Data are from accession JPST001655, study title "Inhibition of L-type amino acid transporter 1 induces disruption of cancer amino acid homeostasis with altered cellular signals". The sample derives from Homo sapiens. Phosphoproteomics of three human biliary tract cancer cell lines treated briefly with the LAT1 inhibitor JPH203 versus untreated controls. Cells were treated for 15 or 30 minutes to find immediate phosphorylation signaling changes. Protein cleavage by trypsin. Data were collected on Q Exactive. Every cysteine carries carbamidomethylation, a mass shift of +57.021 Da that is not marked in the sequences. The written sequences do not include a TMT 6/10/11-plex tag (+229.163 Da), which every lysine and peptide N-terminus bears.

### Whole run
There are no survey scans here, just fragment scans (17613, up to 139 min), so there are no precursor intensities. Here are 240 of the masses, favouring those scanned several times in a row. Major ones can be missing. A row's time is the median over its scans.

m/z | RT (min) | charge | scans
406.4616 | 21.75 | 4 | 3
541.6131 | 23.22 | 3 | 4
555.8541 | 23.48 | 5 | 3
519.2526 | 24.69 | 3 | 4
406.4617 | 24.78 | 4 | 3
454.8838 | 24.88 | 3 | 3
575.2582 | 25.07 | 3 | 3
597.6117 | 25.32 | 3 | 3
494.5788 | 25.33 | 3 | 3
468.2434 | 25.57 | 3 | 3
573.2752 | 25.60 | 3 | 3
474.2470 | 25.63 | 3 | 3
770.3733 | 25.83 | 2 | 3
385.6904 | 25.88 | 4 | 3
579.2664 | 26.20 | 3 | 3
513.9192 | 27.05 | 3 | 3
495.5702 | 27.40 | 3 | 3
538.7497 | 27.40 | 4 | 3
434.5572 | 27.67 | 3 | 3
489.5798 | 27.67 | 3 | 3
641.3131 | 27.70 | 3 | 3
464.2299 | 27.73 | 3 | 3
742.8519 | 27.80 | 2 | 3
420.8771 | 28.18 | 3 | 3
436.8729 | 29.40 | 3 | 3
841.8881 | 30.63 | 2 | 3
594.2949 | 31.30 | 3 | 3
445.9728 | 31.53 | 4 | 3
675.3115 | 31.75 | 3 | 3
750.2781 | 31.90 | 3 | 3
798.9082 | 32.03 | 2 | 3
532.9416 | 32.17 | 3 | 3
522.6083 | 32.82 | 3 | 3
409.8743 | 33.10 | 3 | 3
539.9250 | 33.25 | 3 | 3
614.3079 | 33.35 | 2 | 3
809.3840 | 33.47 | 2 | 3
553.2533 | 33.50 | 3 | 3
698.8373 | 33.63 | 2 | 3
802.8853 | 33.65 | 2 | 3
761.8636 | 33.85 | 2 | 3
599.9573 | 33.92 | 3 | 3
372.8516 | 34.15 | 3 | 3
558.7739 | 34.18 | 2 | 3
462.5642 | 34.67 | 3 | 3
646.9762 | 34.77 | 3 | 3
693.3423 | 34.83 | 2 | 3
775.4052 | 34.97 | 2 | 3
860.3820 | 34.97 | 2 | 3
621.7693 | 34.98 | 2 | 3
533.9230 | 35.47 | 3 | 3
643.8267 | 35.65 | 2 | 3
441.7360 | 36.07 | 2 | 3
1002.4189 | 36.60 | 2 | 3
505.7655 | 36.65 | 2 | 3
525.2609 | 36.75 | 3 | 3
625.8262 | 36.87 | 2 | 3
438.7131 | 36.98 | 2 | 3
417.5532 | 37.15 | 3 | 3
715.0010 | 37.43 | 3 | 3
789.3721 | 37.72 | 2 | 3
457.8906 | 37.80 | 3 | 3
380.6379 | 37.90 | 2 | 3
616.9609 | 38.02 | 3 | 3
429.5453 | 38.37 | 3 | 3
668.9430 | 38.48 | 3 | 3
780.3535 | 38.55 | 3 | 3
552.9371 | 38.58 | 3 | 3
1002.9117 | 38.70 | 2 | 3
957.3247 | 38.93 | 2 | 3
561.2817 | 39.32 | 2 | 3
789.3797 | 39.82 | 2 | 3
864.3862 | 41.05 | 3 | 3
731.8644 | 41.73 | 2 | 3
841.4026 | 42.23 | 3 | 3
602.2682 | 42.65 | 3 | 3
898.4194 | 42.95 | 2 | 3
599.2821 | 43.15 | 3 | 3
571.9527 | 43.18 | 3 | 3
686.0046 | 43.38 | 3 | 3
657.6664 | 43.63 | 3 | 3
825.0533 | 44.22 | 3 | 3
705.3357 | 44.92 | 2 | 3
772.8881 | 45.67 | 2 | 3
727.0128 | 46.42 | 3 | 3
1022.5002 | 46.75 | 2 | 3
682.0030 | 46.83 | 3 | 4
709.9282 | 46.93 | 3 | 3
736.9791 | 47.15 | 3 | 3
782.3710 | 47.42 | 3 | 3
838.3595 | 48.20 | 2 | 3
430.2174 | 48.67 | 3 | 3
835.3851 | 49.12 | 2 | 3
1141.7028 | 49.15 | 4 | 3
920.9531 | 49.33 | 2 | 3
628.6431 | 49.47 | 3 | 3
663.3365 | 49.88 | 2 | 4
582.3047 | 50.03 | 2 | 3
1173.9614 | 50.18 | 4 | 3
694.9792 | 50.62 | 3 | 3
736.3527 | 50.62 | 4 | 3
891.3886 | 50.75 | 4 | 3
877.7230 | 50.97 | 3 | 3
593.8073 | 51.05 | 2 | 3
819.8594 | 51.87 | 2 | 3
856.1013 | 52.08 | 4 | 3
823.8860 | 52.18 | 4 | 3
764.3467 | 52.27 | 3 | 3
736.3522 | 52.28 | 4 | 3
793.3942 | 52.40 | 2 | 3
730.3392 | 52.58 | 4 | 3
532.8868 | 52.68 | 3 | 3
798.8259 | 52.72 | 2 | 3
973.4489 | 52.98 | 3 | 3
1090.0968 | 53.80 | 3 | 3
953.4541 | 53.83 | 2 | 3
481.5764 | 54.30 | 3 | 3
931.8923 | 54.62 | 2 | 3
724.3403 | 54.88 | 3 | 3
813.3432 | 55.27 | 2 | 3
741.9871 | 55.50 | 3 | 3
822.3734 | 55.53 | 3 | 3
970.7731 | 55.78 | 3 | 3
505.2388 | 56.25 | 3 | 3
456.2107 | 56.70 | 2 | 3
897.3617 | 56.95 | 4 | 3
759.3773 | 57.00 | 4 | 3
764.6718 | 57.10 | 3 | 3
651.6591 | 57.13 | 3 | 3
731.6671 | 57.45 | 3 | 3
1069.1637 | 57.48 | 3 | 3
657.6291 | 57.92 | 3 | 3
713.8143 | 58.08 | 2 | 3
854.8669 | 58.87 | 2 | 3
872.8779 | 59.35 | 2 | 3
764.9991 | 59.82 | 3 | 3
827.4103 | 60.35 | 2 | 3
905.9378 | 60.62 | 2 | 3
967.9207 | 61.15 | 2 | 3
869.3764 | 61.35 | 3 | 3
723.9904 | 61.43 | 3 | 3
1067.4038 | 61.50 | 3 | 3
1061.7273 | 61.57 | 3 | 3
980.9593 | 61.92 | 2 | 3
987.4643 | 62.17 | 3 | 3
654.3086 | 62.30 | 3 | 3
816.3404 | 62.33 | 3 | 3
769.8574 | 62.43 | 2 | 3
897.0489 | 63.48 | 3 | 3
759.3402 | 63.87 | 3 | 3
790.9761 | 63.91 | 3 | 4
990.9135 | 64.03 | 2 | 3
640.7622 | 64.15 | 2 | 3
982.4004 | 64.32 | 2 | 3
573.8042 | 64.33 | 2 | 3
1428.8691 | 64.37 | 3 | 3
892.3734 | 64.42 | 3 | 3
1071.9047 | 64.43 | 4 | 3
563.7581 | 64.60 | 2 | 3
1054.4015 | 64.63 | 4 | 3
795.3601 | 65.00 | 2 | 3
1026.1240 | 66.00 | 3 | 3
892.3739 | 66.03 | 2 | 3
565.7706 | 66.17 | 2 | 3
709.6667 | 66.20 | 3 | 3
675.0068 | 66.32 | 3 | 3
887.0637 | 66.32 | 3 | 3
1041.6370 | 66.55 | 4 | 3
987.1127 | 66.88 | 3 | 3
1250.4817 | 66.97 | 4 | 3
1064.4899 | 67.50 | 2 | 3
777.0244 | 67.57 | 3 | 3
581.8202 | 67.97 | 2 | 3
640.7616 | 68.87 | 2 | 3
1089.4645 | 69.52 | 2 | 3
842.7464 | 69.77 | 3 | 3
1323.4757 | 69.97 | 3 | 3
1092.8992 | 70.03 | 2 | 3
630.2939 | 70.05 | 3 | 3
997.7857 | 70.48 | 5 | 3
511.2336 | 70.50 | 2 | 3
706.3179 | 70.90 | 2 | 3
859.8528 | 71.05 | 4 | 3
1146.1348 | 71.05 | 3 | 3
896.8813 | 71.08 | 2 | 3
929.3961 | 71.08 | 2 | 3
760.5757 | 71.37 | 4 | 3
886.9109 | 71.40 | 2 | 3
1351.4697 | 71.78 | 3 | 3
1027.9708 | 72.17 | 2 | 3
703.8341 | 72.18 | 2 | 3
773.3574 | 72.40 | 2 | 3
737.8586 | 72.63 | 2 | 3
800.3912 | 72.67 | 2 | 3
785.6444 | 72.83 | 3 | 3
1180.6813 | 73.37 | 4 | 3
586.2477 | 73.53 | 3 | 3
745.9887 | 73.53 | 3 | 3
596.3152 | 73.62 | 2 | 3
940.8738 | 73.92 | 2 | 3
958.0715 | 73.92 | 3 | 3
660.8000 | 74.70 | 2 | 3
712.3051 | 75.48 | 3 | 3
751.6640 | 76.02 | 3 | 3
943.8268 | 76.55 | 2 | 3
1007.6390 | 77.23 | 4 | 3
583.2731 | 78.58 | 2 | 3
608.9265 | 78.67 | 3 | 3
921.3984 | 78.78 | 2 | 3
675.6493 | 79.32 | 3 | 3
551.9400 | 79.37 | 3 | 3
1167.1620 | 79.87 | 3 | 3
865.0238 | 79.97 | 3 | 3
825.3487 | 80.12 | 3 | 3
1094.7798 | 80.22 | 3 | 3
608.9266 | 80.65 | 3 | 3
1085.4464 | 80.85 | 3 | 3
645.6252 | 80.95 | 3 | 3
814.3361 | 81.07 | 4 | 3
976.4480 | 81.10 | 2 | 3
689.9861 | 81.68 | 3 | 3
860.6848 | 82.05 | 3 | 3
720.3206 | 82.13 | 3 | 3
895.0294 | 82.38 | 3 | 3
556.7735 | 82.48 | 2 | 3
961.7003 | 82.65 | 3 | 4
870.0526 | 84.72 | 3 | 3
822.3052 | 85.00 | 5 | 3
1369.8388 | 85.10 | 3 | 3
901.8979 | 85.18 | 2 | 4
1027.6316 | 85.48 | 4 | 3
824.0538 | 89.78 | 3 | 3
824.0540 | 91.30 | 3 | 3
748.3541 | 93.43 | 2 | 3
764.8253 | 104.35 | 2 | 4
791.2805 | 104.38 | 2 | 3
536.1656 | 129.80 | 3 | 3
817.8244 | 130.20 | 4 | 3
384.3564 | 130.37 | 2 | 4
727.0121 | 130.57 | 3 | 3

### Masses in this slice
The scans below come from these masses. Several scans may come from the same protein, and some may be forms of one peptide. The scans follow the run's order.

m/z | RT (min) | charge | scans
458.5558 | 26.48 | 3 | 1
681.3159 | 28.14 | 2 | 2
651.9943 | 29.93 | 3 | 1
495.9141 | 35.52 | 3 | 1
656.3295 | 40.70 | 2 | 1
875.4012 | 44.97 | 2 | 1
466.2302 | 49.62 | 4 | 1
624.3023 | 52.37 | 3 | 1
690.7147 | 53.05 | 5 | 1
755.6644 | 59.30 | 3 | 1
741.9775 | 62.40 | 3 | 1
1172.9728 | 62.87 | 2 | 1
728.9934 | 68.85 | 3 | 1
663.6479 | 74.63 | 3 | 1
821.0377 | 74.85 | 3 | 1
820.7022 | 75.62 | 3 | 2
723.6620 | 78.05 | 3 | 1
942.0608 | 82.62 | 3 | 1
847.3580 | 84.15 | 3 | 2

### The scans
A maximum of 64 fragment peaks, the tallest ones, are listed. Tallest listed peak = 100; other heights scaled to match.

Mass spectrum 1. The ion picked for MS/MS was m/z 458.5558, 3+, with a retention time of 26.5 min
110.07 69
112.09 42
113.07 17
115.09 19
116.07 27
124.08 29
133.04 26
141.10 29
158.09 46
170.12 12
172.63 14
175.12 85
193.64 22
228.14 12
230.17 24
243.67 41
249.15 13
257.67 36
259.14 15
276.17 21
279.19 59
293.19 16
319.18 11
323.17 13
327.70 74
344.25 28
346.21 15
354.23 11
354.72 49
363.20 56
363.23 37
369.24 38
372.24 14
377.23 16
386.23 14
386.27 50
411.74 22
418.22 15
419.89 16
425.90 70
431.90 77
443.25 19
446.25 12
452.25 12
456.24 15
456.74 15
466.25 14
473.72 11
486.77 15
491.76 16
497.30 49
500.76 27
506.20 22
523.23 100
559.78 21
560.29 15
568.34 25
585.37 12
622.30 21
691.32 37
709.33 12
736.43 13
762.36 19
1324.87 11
Suggested sequence: RQAS(ph)VCSTR - 99%
Source protein: Bridge-like lipid transfer protein family member 1 (BLTP1, Q2LD37)
Labelled peaks:
112.09: Imm-R-NH3
133.04: Imm-C(cam)
158.09: y1-NH3+
175.12: y1+
193.64: b1++
230.17: intact tag
249.15: b2-NH3++
257.67: b2++
259.14: y2-NH3+
276.17: y2+
293.19: b3++
327.70: b4-H3PO4++
363.20: y3+
377.23: b5-H3PO4++
386.27: b1+
425.90: prec-H3PO4+++
497.30: b2-NH3+
500.76: b7-H3PO4++
506.20: y4-NH3+
523.23: y4+
568.34: b3-NH3+
585.37: b3+
622.30: y5+
691.32: y6-H3PO4+
762.36: y7-H3PO4+

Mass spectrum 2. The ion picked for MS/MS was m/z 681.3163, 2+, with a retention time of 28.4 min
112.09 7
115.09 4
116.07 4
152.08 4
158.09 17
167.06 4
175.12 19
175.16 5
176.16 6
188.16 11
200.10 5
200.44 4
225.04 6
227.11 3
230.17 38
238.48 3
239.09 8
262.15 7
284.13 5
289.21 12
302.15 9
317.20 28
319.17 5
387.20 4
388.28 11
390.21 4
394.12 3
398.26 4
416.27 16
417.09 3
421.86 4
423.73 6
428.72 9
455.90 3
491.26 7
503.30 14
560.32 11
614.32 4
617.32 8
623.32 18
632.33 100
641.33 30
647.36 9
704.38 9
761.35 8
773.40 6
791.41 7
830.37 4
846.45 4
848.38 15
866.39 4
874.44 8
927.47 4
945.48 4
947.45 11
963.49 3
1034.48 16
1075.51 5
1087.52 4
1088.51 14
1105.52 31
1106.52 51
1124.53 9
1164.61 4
Suggested sequence: SVSGSGS(ph)TAGSR - 95%; alternatively SVSGSGST(ph)AGSR - 5%
Source protein: Plectin (PLEC, Q15149)
Labelled peaks under the best match:
112.09: Imm-R-NH3
158.09: y1-NH3+
175.12: y1+
230.17: intact tag
262.15: y2+
289.21: a1+
302.15: y3-NH3+
317.20: b1+
319.17: y3+
388.28: a2+
390.21: y4+
398.26: b2-H2O+
416.27: b2+
491.26: y5+
503.30: b3+
560.32: b4+
632.33: prec-H3PO4++
647.36: b5+
704.38: b6+
761.35: y9-H3PO4+
773.40: b7-H3PO4+
848.38: y10-H3PO4+
874.44: b8-H3PO4+
945.48: b9-H3PO4+
947.45: y11-H3PO4+

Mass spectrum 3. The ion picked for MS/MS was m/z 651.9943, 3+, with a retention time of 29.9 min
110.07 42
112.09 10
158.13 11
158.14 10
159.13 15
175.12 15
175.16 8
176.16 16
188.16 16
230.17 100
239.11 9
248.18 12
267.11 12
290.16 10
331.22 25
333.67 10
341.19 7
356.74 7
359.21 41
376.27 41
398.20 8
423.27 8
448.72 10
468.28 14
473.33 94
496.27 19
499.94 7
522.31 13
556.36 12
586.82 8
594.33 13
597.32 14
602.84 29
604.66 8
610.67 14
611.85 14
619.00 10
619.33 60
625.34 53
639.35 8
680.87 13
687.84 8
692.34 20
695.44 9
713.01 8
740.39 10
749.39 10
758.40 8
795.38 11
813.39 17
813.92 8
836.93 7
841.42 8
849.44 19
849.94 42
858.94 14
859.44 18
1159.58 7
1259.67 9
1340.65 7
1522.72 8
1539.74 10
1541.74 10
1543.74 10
Suggested sequence: EHTSETTERT(ph)PK - 90%; alternatively EHTSET(ph)TERTPK - 5%
Source protein: Centromere protein F (CENPF, P49454)
Labelled peaks under the best match:
110.07: Imm-H
112.09: Imm-R-NH3
230.17: intact tag
239.11: internal-HT
290.16: b3-H2O++
331.22: a1+
333.67: b4-H2O++
356.74: y4-H3PO4++
359.21: b1+
376.27: y1+
398.20: b5-H2O++
448.72: b6-H2O++
468.28: a2+
473.33: y2+
496.27: b2+
522.31: y7-H3PO4++
556.36: y3-H3PO4+
586.82: y8-H3PO4++
597.32: b3+
619.33: prec-H3PO4+++
680.87: y10-H3PO4++
692.34: b10-H3PO4++
749.39: y11-H3PO4++
795.38: b5-H2O+
813.39: b5+
1259.67: y9-H3PO4+

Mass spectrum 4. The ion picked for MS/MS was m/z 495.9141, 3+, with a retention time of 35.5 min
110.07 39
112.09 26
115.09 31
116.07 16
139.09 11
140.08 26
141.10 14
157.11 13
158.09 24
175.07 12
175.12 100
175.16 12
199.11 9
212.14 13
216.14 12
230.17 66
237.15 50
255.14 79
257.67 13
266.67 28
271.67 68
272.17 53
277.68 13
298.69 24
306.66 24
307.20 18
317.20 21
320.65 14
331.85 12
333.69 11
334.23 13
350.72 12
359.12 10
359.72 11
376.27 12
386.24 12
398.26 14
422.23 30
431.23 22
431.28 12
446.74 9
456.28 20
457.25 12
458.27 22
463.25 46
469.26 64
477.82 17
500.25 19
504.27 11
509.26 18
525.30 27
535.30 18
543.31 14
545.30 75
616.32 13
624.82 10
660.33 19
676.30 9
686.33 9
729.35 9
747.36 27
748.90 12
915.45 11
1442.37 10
Suggested sequence: SRS(ph)VSDSSVPR - 98%
Source protein: Bridge-like lipid transfer protein family member 1 (BLTP1, Q2LD37)
Labelled peaks:
112.09: Imm-R-NH3
157.11: y1-H2O+
158.09: y1-NH3+
175.07: internal-SS
175.12: y1+
230.17: intact tag
237.15: b2++
255.14: y2-NH3+
271.67: b3-H3PO4++
272.17: y2+
317.20: b1+
320.65: b3++
422.23: b6-H3PO4++
456.28: b2-NH3+
458.27: y4+
463.25: prec-H3PO4+++
509.26: b8-H3PO4++
545.30: y5+
660.33: y6+
729.35: y7-H2O+
747.36: y7+
915.45: y9-H3PO4+

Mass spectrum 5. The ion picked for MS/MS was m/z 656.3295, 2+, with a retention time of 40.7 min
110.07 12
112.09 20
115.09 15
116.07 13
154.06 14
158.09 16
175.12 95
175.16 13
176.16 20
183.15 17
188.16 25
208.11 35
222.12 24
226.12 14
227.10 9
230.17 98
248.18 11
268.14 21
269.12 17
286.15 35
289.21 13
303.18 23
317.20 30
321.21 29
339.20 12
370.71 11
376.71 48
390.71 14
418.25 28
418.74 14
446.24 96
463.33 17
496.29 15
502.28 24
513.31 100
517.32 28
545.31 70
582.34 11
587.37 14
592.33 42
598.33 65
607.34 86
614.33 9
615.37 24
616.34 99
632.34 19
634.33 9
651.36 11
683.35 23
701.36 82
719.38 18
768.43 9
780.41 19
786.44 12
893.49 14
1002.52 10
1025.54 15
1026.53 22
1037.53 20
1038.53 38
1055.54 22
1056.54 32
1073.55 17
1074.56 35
Suggested sequence: SEVSS(ph)PIQR - 99%
Source protein: Pleckstrin homology domain-containing family A member 5 (PLEKHA5, Q9HAU0)
Labelled peaks:
112.09: Imm-R-NH3
158.09: y1-NH3+
175.12: y1+
230.17: intact tag
286.15: y2-NH3+
289.21: a1+
303.18: y2+
317.20: b1+
339.20: internal-PIQ
418.25: a2+
446.24: b2+
496.29: y4-NH3+
513.31: y4+
517.32: a3+
545.31: b3+
582.34: y5-H3PO4+
607.34: prec-H3PO4++
614.33: b4-H2O+
632.34: b4+
701.36: b5-H3PO4+
768.43: y7-H3PO4+

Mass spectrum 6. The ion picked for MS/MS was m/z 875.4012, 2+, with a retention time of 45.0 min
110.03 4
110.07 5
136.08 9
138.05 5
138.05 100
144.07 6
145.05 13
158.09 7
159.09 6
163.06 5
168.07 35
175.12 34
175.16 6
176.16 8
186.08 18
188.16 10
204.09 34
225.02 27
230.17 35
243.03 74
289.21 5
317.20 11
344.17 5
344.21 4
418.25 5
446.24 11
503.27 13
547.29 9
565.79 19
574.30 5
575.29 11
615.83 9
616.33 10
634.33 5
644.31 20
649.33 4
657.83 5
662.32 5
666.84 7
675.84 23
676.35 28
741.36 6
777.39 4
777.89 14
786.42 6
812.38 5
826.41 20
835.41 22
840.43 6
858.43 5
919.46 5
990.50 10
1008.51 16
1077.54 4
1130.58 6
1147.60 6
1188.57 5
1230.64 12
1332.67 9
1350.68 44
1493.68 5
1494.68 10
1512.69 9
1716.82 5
Suggested sequence: SEES(ph)PVYSNSSVR - 99%
Source protein: Centromere protein C (CENPC, Q03188)
Labelled peaks:
136.08: Imm-Y
158.09: y1-NH3+
175.12: y1+
230.17: intact tag
289.21: a1+
317.20: b1+
418.25: a2+
446.24: b2+
547.29: a3+
575.29: b3+
644.31: b4-H3PO4+
649.33: y6+
741.36: b5-H3PO4+
826.41: prec-H3PO4++
840.43: b6-H3PO4+
990.50: y9-H2O+
1008.51: y9+
1077.54: y10-H3PO4+

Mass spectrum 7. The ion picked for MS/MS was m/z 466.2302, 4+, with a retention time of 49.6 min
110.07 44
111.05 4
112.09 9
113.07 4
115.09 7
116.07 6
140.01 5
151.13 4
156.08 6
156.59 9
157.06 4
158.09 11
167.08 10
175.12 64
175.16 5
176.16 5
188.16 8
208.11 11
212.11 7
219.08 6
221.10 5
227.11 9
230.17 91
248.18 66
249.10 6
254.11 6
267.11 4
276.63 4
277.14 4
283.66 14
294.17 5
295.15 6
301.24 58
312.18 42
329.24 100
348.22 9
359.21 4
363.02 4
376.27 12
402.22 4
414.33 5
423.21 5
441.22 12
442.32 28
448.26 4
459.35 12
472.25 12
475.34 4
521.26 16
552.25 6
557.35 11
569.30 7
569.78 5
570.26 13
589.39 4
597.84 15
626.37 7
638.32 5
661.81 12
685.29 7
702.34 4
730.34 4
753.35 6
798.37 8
Suggested sequence: VLDS(ph)PSRLDEEHR - 99%
Source protein: Dystrobrevin beta (DTNB, O60941)
Labelled peaks:
110.07: Imm-H
112.09: Imm-R-NH3
156.59: y2++
158.09: y1-NH3+
175.12: y1+
212.11: y3-H2O++
230.17: intact tag
249.10: internal-EH-H2O
267.11: internal-EH
276.63: y4-H2O++
294.17: y2-H2O+
295.15: y2-NH3+
301.24: a1+
312.18: y2+
329.24: b1+
414.33: a2+
423.21: y3-H2O+
441.22: y3+
442.32: b2+
472.25: internal-SRLD
521.26: y8++
552.25: y4-H2O+
557.35: b3+
569.30: internal-PSRLD
569.78: y9++
570.26: y4+
597.84: b9-H3PO4++
626.37: b4-H3PO4+
661.81: y11-H3PO4++
685.29: y5+
702.34: b10-H2O++
798.37: y6+

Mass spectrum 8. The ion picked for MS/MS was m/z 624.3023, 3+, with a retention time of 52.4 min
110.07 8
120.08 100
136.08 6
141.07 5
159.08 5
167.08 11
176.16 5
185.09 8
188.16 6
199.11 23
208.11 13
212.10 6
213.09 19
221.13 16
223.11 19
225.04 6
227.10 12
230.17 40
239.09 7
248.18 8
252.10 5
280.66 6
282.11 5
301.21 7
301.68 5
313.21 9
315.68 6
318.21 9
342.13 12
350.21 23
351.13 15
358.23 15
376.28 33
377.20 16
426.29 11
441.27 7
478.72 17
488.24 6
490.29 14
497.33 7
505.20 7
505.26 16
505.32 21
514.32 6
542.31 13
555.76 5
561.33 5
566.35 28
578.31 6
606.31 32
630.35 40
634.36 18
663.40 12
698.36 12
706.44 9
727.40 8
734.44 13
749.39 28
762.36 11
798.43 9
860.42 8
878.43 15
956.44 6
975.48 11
Suggested sequence: M(ox)LAS(ph)PAPEDEEK - 99%
Source protein: TBC1 domain family member 16 (TBC1D16, Q8TBP0)
Labelled peaks:
230.17: intact tag
342.13: internal-PED
376.28: y1+
377.20: b1+
426.29: b2-CH4SO+
488.24: y6++
490.29: b2+
497.33: b3-CH4SO+
505.32: y2+
561.33: b3+
630.35: b4-H3PO4+
634.36: y3+
727.40: b5-H3PO4+
749.39: y4+
798.43: b6-H3PO4+
860.42: y5-H2O+
878.43: y5+
975.48: y6+

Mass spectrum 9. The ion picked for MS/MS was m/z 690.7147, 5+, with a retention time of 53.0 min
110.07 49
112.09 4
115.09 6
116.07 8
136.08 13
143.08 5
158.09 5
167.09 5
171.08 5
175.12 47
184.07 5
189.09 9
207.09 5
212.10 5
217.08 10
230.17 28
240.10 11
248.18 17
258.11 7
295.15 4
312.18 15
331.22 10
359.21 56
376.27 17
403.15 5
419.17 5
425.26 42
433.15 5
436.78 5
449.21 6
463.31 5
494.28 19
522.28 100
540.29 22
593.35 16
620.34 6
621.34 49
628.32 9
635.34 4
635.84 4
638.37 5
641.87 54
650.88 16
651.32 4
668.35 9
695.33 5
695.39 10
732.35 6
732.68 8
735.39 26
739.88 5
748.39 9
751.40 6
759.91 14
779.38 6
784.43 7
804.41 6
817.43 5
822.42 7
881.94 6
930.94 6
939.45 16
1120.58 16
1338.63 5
Suggested sequence: EYVNSTS(ph)EESHDEDEIRPVQQQDLHR - 40%; alternatively EYVNSTSEES(ph)HDEDEIRPVQQQDLHR - 25%; alternatively EYVNST(ph)SEESHDEDEIRPVQQQDLHR - 25%
Source protein: Outer mitochondrial transmembrane helix translocase (ATAD1, Q8NBU5)
Labelled peaks under the best match:
110.07: Imm-H
112.09: Imm-R-NH3
136.08: Imm-Y
158.09: y1-NH3+
171.08: internal-ST-H2O
175.12: y1+
189.09: internal-ST
217.08: internal-ES
230.17: intact tag
295.15: y2-NH3+
312.18: y2+
331.22: a1+
359.21: b1+
425.26: y3+
494.28: a2+
522.28: b2+
540.29: y4+
593.35: a3+
621.34: b3+
651.32: y5-NH3+
668.35: y5+
695.39: y11++
735.39: b4+
751.40: y12-NH3++
759.91: y12++
779.38: y6-NH3+
804.41: b5-H2O+
817.43: y13++
822.42: b5+
881.94: y14++
930.94: y15-NH3++
939.45: y15++
1120.58: y9+

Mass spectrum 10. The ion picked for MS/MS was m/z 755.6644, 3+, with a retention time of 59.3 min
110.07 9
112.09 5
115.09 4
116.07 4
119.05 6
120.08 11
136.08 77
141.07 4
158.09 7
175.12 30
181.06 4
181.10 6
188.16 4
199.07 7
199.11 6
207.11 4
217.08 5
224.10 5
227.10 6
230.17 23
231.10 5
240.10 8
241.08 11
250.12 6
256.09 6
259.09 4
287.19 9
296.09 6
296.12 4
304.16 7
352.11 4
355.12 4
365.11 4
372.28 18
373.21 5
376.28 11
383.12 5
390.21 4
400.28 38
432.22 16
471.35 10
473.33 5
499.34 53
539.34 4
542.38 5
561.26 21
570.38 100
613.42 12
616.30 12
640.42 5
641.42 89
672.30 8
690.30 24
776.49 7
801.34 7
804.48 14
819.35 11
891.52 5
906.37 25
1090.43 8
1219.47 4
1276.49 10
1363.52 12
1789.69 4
Suggested sequence: GLVAAYSGES(ph)DSEEEQER - 98%
Source protein: RNA-binding protein 10 (RBM10, P98175)
Labelled peaks:
112.09: Imm-R-NH3
136.08: Imm-Y
158.09: y1-NH3+
175.12: y1+
199.07: internal-SE-H2O
217.08: internal-SE
230.17: intact tag
231.10: internal-EE-CO
241.08: internal-EE-H2O
259.09: internal-EE
287.19: b1+
304.16: y2+
372.28: a2+
400.28: b2+
432.22: y3+
471.35: a3+
499.34: b3+
542.38: a4+
561.26: y4+
570.38: b4+
613.42: a5+
641.42: b5+
672.30: y5-H2O+
690.30: y5+
776.49: a6+
801.34: y6-H2O+
804.48: b6+
819.35: y6+
891.52: b7+
906.37: y7+
1090.43: y9-H3PO4+
1219.47: y10-H3PO4+
1276.49: y11-H3PO4+
1363.52: y12-H3PO4+

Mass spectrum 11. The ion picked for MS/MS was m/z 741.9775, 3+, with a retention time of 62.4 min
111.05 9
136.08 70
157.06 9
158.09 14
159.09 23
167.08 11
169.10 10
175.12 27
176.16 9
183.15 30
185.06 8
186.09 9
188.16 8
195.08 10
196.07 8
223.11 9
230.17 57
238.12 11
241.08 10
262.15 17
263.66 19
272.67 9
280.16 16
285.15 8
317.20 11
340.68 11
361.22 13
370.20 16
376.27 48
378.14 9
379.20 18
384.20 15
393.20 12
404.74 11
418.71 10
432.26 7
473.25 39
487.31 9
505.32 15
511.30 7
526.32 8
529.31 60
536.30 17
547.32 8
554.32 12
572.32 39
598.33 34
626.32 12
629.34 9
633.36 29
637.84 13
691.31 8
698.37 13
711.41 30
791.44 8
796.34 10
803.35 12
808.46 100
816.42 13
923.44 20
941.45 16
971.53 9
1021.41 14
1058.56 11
Suggested sequence: SSS(ph)VGS(ph)SSSYPIS(ph)PAVSR - 40%; alternatively SS(ph)SVGS(ph)SSSYPIS(ph)PAVSR - 20%; alternatively SSS(ph)VGSSS(ph)SYPIS(ph)PAVSR - 10%; alternatively SSS(ph)VGSS(ph)SSYPIS(ph)PAVSR - 10%
Source protein: Plectin (PLEC, Q15149)
Labelled peaks under the best match:
136.08: Imm-Y
158.09: y1-NH3+
169.10: internal-PA
175.12: y1+
230.17: intact tag
262.15: y2+
317.20: b1+
361.22: y3+
378.14: internal-PIS(ph)
404.74: y8-H3PO4++
432.26: y4+
473.25: b3-H3PO4+
511.30: y5-H2O+
529.31: y5+
572.32: b4-H3PO4+
598.33: y6-H3PO4+
629.34: b5-H3PO4+
711.41: y7-H3PO4+
796.34: b6-H3PO4+
808.46: y8-H3PO4+
971.53: y9-H3PO4+
1058.56: y10-H3PO4+

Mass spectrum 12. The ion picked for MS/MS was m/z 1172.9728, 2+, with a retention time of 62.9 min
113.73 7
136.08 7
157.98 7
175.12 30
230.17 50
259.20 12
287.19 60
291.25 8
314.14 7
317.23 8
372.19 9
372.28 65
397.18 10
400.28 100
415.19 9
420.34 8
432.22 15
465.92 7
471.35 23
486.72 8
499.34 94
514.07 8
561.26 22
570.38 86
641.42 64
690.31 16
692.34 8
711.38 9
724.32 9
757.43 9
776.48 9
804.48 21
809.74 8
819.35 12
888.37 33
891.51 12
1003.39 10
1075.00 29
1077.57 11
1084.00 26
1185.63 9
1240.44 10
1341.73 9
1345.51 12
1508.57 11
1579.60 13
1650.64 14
Compared with scan 10, this peptide measures about 79.96 Da heavier. Shared peaks include scan 10's b5+, b6+, b7+, y1+, y3+, y4+, y5+ and y6+.
Suggested sequence: GLVAAYSGES(ph)DS(ph)EEEQER - 99%
Source protein: RNA-binding protein 10 (RBM10, P98175)
Labelled peaks:
136.08: Imm-Y
175.12: y1+
230.17: intact tag
259.20: a1+
287.19: b1+
372.28: a2+
400.28: b2+
415.19: y3-NH3+
432.22: y3+
471.35: a3+
499.34: b3+
561.26: y4+
570.38: b4+
641.42: b5+
690.31: y5+
776.48: a6+
804.48: b6+
819.35: y6+
888.37: y7-H3PO4+
891.51: b7+
1003.39: y8-H3PO4+
1077.57: b9+

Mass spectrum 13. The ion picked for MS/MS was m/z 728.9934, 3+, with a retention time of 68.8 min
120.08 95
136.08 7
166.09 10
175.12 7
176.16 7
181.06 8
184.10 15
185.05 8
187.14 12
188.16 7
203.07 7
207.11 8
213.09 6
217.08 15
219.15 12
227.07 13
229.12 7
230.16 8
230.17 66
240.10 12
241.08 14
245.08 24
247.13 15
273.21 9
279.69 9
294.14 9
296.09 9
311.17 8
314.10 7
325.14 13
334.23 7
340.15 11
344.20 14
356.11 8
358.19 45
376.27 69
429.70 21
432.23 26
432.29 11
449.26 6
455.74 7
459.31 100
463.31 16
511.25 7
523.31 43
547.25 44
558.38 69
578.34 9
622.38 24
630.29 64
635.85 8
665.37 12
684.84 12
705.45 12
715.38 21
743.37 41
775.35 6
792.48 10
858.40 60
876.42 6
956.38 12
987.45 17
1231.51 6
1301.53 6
Suggested sequence: SDDT(ph)LDEEDSFVM(ox)K - 99%
Source protein: Death-associated protein kinase 1 (DAPK1, P53355)
Labelled peaks:
120.08: Imm-F
230.17: intact tag
376.27: y1+
432.23: b2+
459.31: y2-CH4SO+
523.31: y2+
547.25: b3+
558.38: y3-CH4SO+
622.38: y3+
630.29: b4-H3PO4+
705.45: y4-CH4SO+
743.37: b5-H3PO4+
792.48: y5-CH4SO+
858.40: b6-H3PO4+
956.38: b6+
987.45: b7-H3PO4+
1231.51: b9-H3PO4+

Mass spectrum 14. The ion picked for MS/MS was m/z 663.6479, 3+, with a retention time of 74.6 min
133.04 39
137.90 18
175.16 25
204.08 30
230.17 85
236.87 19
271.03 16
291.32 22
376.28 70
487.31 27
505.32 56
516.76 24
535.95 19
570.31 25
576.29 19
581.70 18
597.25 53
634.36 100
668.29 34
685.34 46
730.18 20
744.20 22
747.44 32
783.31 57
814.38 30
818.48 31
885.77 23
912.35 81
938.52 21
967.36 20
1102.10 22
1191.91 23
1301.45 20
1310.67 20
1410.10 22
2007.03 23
Suggested sequence: S(ph)EAADEVCALEEK - 99%
Source protein: Ran-binding protein 3 (RANBP3, Q9H6Z4)
Labelled peaks:
133.04: Imm-C(cam)
230.17: intact tag
376.28: y1+
487.31: y2-H2O+
505.32: y2+
570.31: b4-H3PO4+
597.25: b3+
634.36: y3+
668.29: b4+
685.34: b5-H3PO4+
747.44: y4+
783.31: b5+
814.38: b6-H3PO4+
818.48: y5+
912.35: b6+

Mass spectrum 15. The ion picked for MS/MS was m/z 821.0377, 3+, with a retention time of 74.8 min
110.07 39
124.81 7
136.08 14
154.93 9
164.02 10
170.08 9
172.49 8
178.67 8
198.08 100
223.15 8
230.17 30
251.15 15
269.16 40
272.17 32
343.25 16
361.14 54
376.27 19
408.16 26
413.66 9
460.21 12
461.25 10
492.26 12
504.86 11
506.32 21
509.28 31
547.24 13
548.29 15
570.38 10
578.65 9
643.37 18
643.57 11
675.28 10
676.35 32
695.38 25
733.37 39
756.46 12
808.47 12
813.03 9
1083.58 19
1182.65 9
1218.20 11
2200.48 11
Suggested sequence: GSSSQGPS(ph)QTST(ph)PTDVTAIHL selected as M+1 - 15%; alternatively GSSSQGPSQTST(ph)PT(ph)DVTAIHL selected as M+1 - 15%; alternatively GSSSQGPS(ph)QTSTPT(ph)DVTAIHL selected as M+1 - 10%; alternatively GSSSQGPSQTS(ph)T(ph)PTDVTAIHL selected as M+1 - 10%
Source protein: G1/S-specific cyclin-D3 (CCND3, P30281), if the peptide is right
Labelled peaks under the best match:
110.07: Imm-H
230.17: intact tag
251.15: y2-H2O+
269.16: y2+
461.25: b3+
548.29: b4+
676.35: b5+
733.37: b6+

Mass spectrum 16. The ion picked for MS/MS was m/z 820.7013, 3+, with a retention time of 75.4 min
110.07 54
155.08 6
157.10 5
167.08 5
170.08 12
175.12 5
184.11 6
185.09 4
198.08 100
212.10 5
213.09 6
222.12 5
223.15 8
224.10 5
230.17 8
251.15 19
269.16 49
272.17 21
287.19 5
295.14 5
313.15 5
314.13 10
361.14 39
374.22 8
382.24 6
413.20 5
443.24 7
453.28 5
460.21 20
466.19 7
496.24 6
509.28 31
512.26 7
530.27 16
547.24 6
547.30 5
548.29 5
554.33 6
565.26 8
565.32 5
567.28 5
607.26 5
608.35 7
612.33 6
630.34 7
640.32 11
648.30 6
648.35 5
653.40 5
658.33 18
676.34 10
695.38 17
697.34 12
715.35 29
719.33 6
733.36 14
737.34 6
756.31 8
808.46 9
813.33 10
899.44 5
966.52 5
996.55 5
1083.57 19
Suggested sequence: GSSSQGPS(ph)QTST(ph)PTDVTAIHL - 30%; alternatively GSSSQGPSQT(ph)ST(ph)PTDVTAIHL - 20%; alternatively GSSSQGPSQTS(ph)T(ph)PTDVTAIHL - 15%; alternatively GSSSQGPS(ph)QTS(ph)TPTDVTAIHL - 10%
Source protein: G1/S-specific cyclin-D3 (CCND3, P30281), if the peptide is right
Labelled peaks under the best match:
110.07: Imm-H
230.17: intact tag
251.15: y2-H2O+
269.16: y2+
287.19: b1+
314.13: internal-PTD
374.22: b2+
382.24: y3+
413.20: internal-PTDV
443.24: b3-H2O+
453.28: y4+
530.27: b4-H2O+
548.29: b4+
554.33: y5+
565.26: y10-H2O++
648.35: a5+
653.40: y6+
658.33: b5-H2O+
676.34: b5+
715.35: b6-H2O+
733.36: b6+
899.44: b8-H3PO4+
966.52: y9+

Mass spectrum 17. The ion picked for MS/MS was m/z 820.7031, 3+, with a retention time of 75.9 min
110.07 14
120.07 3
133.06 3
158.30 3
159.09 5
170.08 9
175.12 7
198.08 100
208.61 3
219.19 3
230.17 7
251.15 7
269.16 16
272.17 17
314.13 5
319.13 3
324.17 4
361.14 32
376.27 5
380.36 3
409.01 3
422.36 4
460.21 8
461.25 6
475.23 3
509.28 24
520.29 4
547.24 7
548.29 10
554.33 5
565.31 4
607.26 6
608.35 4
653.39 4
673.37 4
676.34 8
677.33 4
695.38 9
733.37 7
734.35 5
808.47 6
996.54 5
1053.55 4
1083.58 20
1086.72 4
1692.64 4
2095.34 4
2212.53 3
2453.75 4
Suggested sequence: GSSSQGPS(ph)QTST(ph)PTDVTAIHL - 20%; alternatively GSSSQGPSQTS(ph)T(ph)PTDVTAIHL - 15%; alternatively GSSSQGPSQTST(ph)PT(ph)DVTAIHL - 15%; alternatively GSSSQGPSQT(ph)ST(ph)PTDVTAIHL - 15%
Source protein: G1/S-specific cyclin-D3 (CCND3, P30281), if the peptide is right
Labelled peaks under the best match:
110.07: Imm-H
230.17: intact tag
251.15: y2-H2O+
269.16: y2+
461.25: b3+
520.29: a4+
548.29: b4+
554.33: y5+
653.39: y6+
676.34: b5+
733.37: b6+
1692.64: b14+

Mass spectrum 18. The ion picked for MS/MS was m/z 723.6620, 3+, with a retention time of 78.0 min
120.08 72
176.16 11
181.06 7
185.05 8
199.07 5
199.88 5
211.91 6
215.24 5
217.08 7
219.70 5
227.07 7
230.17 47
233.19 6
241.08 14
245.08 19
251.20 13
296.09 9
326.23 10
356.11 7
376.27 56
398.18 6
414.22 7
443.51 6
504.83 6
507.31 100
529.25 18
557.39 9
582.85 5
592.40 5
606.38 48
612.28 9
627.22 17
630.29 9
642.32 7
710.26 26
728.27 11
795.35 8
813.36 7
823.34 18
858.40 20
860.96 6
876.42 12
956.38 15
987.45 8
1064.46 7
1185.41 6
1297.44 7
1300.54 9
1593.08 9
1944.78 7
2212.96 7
Relative to scan 13, this peptide measures about 15.99 Da lighter. The peaks in common include that scan's b6+ and y1+. Moved by the same mass: scan 13's y2+ to 507.31, y3+ to 606.38.
Suggested sequence: S(ph)DDTLDEEDSFVMK - 99%
Source protein: Death-associated protein kinase 1 (DAPK1, P53355)
Labelled peaks:
120.08: Imm-F
199.07: internal-DT-H2O
217.08: internal-DT
227.07: internal-DE-H2O
230.17: intact tag
245.08: internal-DE
376.27: y1+
414.22: b2-H3PO4+
507.31: y2+
529.25: b3-H3PO4+
606.38: y3+
627.22: b3+
630.29: b4-H3PO4+
710.26: b4-H2O+
728.27: b4+
823.34: b5-H2O+
858.40: b6-H3PO4+
956.38: b6+
987.45: b7-H3PO4+

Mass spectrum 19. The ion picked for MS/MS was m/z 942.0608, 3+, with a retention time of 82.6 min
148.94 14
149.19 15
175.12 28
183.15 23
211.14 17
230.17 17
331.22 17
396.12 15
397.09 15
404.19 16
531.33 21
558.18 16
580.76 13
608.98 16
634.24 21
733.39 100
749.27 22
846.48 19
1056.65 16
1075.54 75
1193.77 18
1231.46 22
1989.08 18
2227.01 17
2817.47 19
Suggested sequence: TSLSDLNDPIILS(ph)S(ph)DDDDDNDR - 90%
Source protein: Sentrin-specific protease 6 (SENP6, Q9GZR1)
Labelled peaks:
175.12: y1+
183.15: internal-PI-CO
211.14: internal-PI
230.17: intact tag
331.22: b1+
404.19: y3+
531.33: b3+
634.24: y5+
733.39: b5+
749.27: y6+
846.48: b6+
1075.54: b8+

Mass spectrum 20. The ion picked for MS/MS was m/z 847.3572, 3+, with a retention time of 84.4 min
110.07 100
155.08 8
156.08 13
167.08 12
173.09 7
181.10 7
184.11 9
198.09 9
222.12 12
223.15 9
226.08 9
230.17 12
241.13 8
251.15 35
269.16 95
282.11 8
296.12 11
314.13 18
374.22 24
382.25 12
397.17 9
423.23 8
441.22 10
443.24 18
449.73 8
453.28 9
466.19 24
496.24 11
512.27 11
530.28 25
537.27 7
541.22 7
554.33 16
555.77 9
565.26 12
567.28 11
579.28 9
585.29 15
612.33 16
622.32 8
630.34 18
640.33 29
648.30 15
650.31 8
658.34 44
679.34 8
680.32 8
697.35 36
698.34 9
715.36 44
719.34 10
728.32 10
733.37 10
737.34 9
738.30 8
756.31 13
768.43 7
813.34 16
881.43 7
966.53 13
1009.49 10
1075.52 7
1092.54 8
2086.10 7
Suggested sequence: GSS(ph)SQGPSQTS(ph)T(ph)PTDVTAIHL - 25%; alternatively GSS(ph)SQGPS(ph)QTST(ph)PTDVTAIHL - 25%; alternatively GSS(ph)SQGPSQT(ph)ST(ph)PTDVTAIHL - 20%; alternatively GSS(ph)SQGPS(ph)QTS(ph)TPTDVTAIHL - 10%
Source protein: G1/S-specific cyclin-D3 (CCND3, P30281), if the peptide is right
Labelled peaks under the best match:
110.07: Imm-H
155.08: internal-GP
173.09: internal-TA
230.17: intact tag
251.15: y2-H2O+
269.16: y2+
296.12: internal-PTD-H2O
314.13: internal-PTD
374.22: b2+
382.25: y3+
423.23: internal-TAIH
443.24: b3-H3PO4+
453.28: y4+
530.28: b4-H3PO4+
541.22: b3+
554.33: y5+
565.26: y10-H2O++
585.29: internal-PTDVTA
658.34: b5-H3PO4+
715.36: b6-H3PO4+
728.32: a5+
738.30: b5-H2O+
756.31: b5+
768.43: y7+
813.34: b6+
966.53: y9+

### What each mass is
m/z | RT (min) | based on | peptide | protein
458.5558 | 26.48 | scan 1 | RQAS(ph)VCSTR | BLTP1
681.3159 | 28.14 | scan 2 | SVSGSGS(ph)TAGSR (site uncertain) | PLEC
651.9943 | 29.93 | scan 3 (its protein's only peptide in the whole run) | EHTSETTERT(ph)PK (site uncertain) | CENPF (rests on one peptide)
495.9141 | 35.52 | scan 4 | SRS(ph)VSDSSVPR | BLTP1
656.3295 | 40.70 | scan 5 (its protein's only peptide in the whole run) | SEVSS(ph)PIQR | PLEKHA5 (rests on one peptide)
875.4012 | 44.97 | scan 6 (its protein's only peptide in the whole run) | SEES(ph)PVYSNSSVR | CENPC (rests on one peptide)
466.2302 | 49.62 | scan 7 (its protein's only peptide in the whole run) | VLDS(ph)PSRLDEEHR | DTNB (rests on one peptide)
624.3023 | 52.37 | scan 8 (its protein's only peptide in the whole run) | M(ox)LAS(ph)PAPEDEEK | TBC1D16 (rests on one peptide)
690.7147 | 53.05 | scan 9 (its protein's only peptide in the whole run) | EYVNSTS(ph)EESHDEDEIRPVQQQDLHR (site uncertain) | ATAD1 (rests on one peptide)
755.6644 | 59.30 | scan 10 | GLVAAYSGES(ph)DSEEEQER | RBM10
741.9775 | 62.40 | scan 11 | SSS(ph)VGS(ph)SSSYPIS(ph)PAVSR (site uncertain) | PLEC
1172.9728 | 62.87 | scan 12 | GLVAAYSGES(ph)DS(ph)EEEQER | RBM10
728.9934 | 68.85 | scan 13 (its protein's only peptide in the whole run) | SDDT(ph)LDEEDSFVM(ox)K | DAPK1 (rests on one peptide)
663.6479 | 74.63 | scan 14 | S(ph)EAADEVCALEEK | RANBP3
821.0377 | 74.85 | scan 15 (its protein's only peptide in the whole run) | GSSSQGPS(ph)QTST(ph)PTDVTAIHL selected as M+1 (only a guess) | CCND3, if the peptide is right (rests on one peptide)
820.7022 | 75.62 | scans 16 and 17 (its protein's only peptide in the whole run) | GSSSQGPS(ph)QTST(ph)PTDVTAIHL (only a guess) | CCND3, if the peptide is right (rests on one peptide)
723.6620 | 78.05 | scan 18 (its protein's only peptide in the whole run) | S(ph)DDTLDEEDSFVMK | DAPK1 (rests on one peptide)
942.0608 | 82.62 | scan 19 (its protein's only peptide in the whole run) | TSLSDLNDPIILS(ph)S(ph)DDDDDNDR | SENP6 (rests on one peptide)
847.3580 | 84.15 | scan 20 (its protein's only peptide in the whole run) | GSS(ph)SQGPSQTS(ph)T(ph)PTDVTAIHL (only a guess) | CCND3, if the peptide is right (rests on one peptide)

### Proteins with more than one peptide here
- Scans 1 and 4: 2 peptides of Bridge-like lipid transfer protein family member 1 (BLTP1, Q2LD37). These scans cover residues 1309-1317 and 4365-4375 of its 5005 residues.
- Scans 2 and 11: 2 peptides of Plectin (PLEC, Q15149). These scans cover residues 4384-4401 and 4616-4627 of its 4684 residues.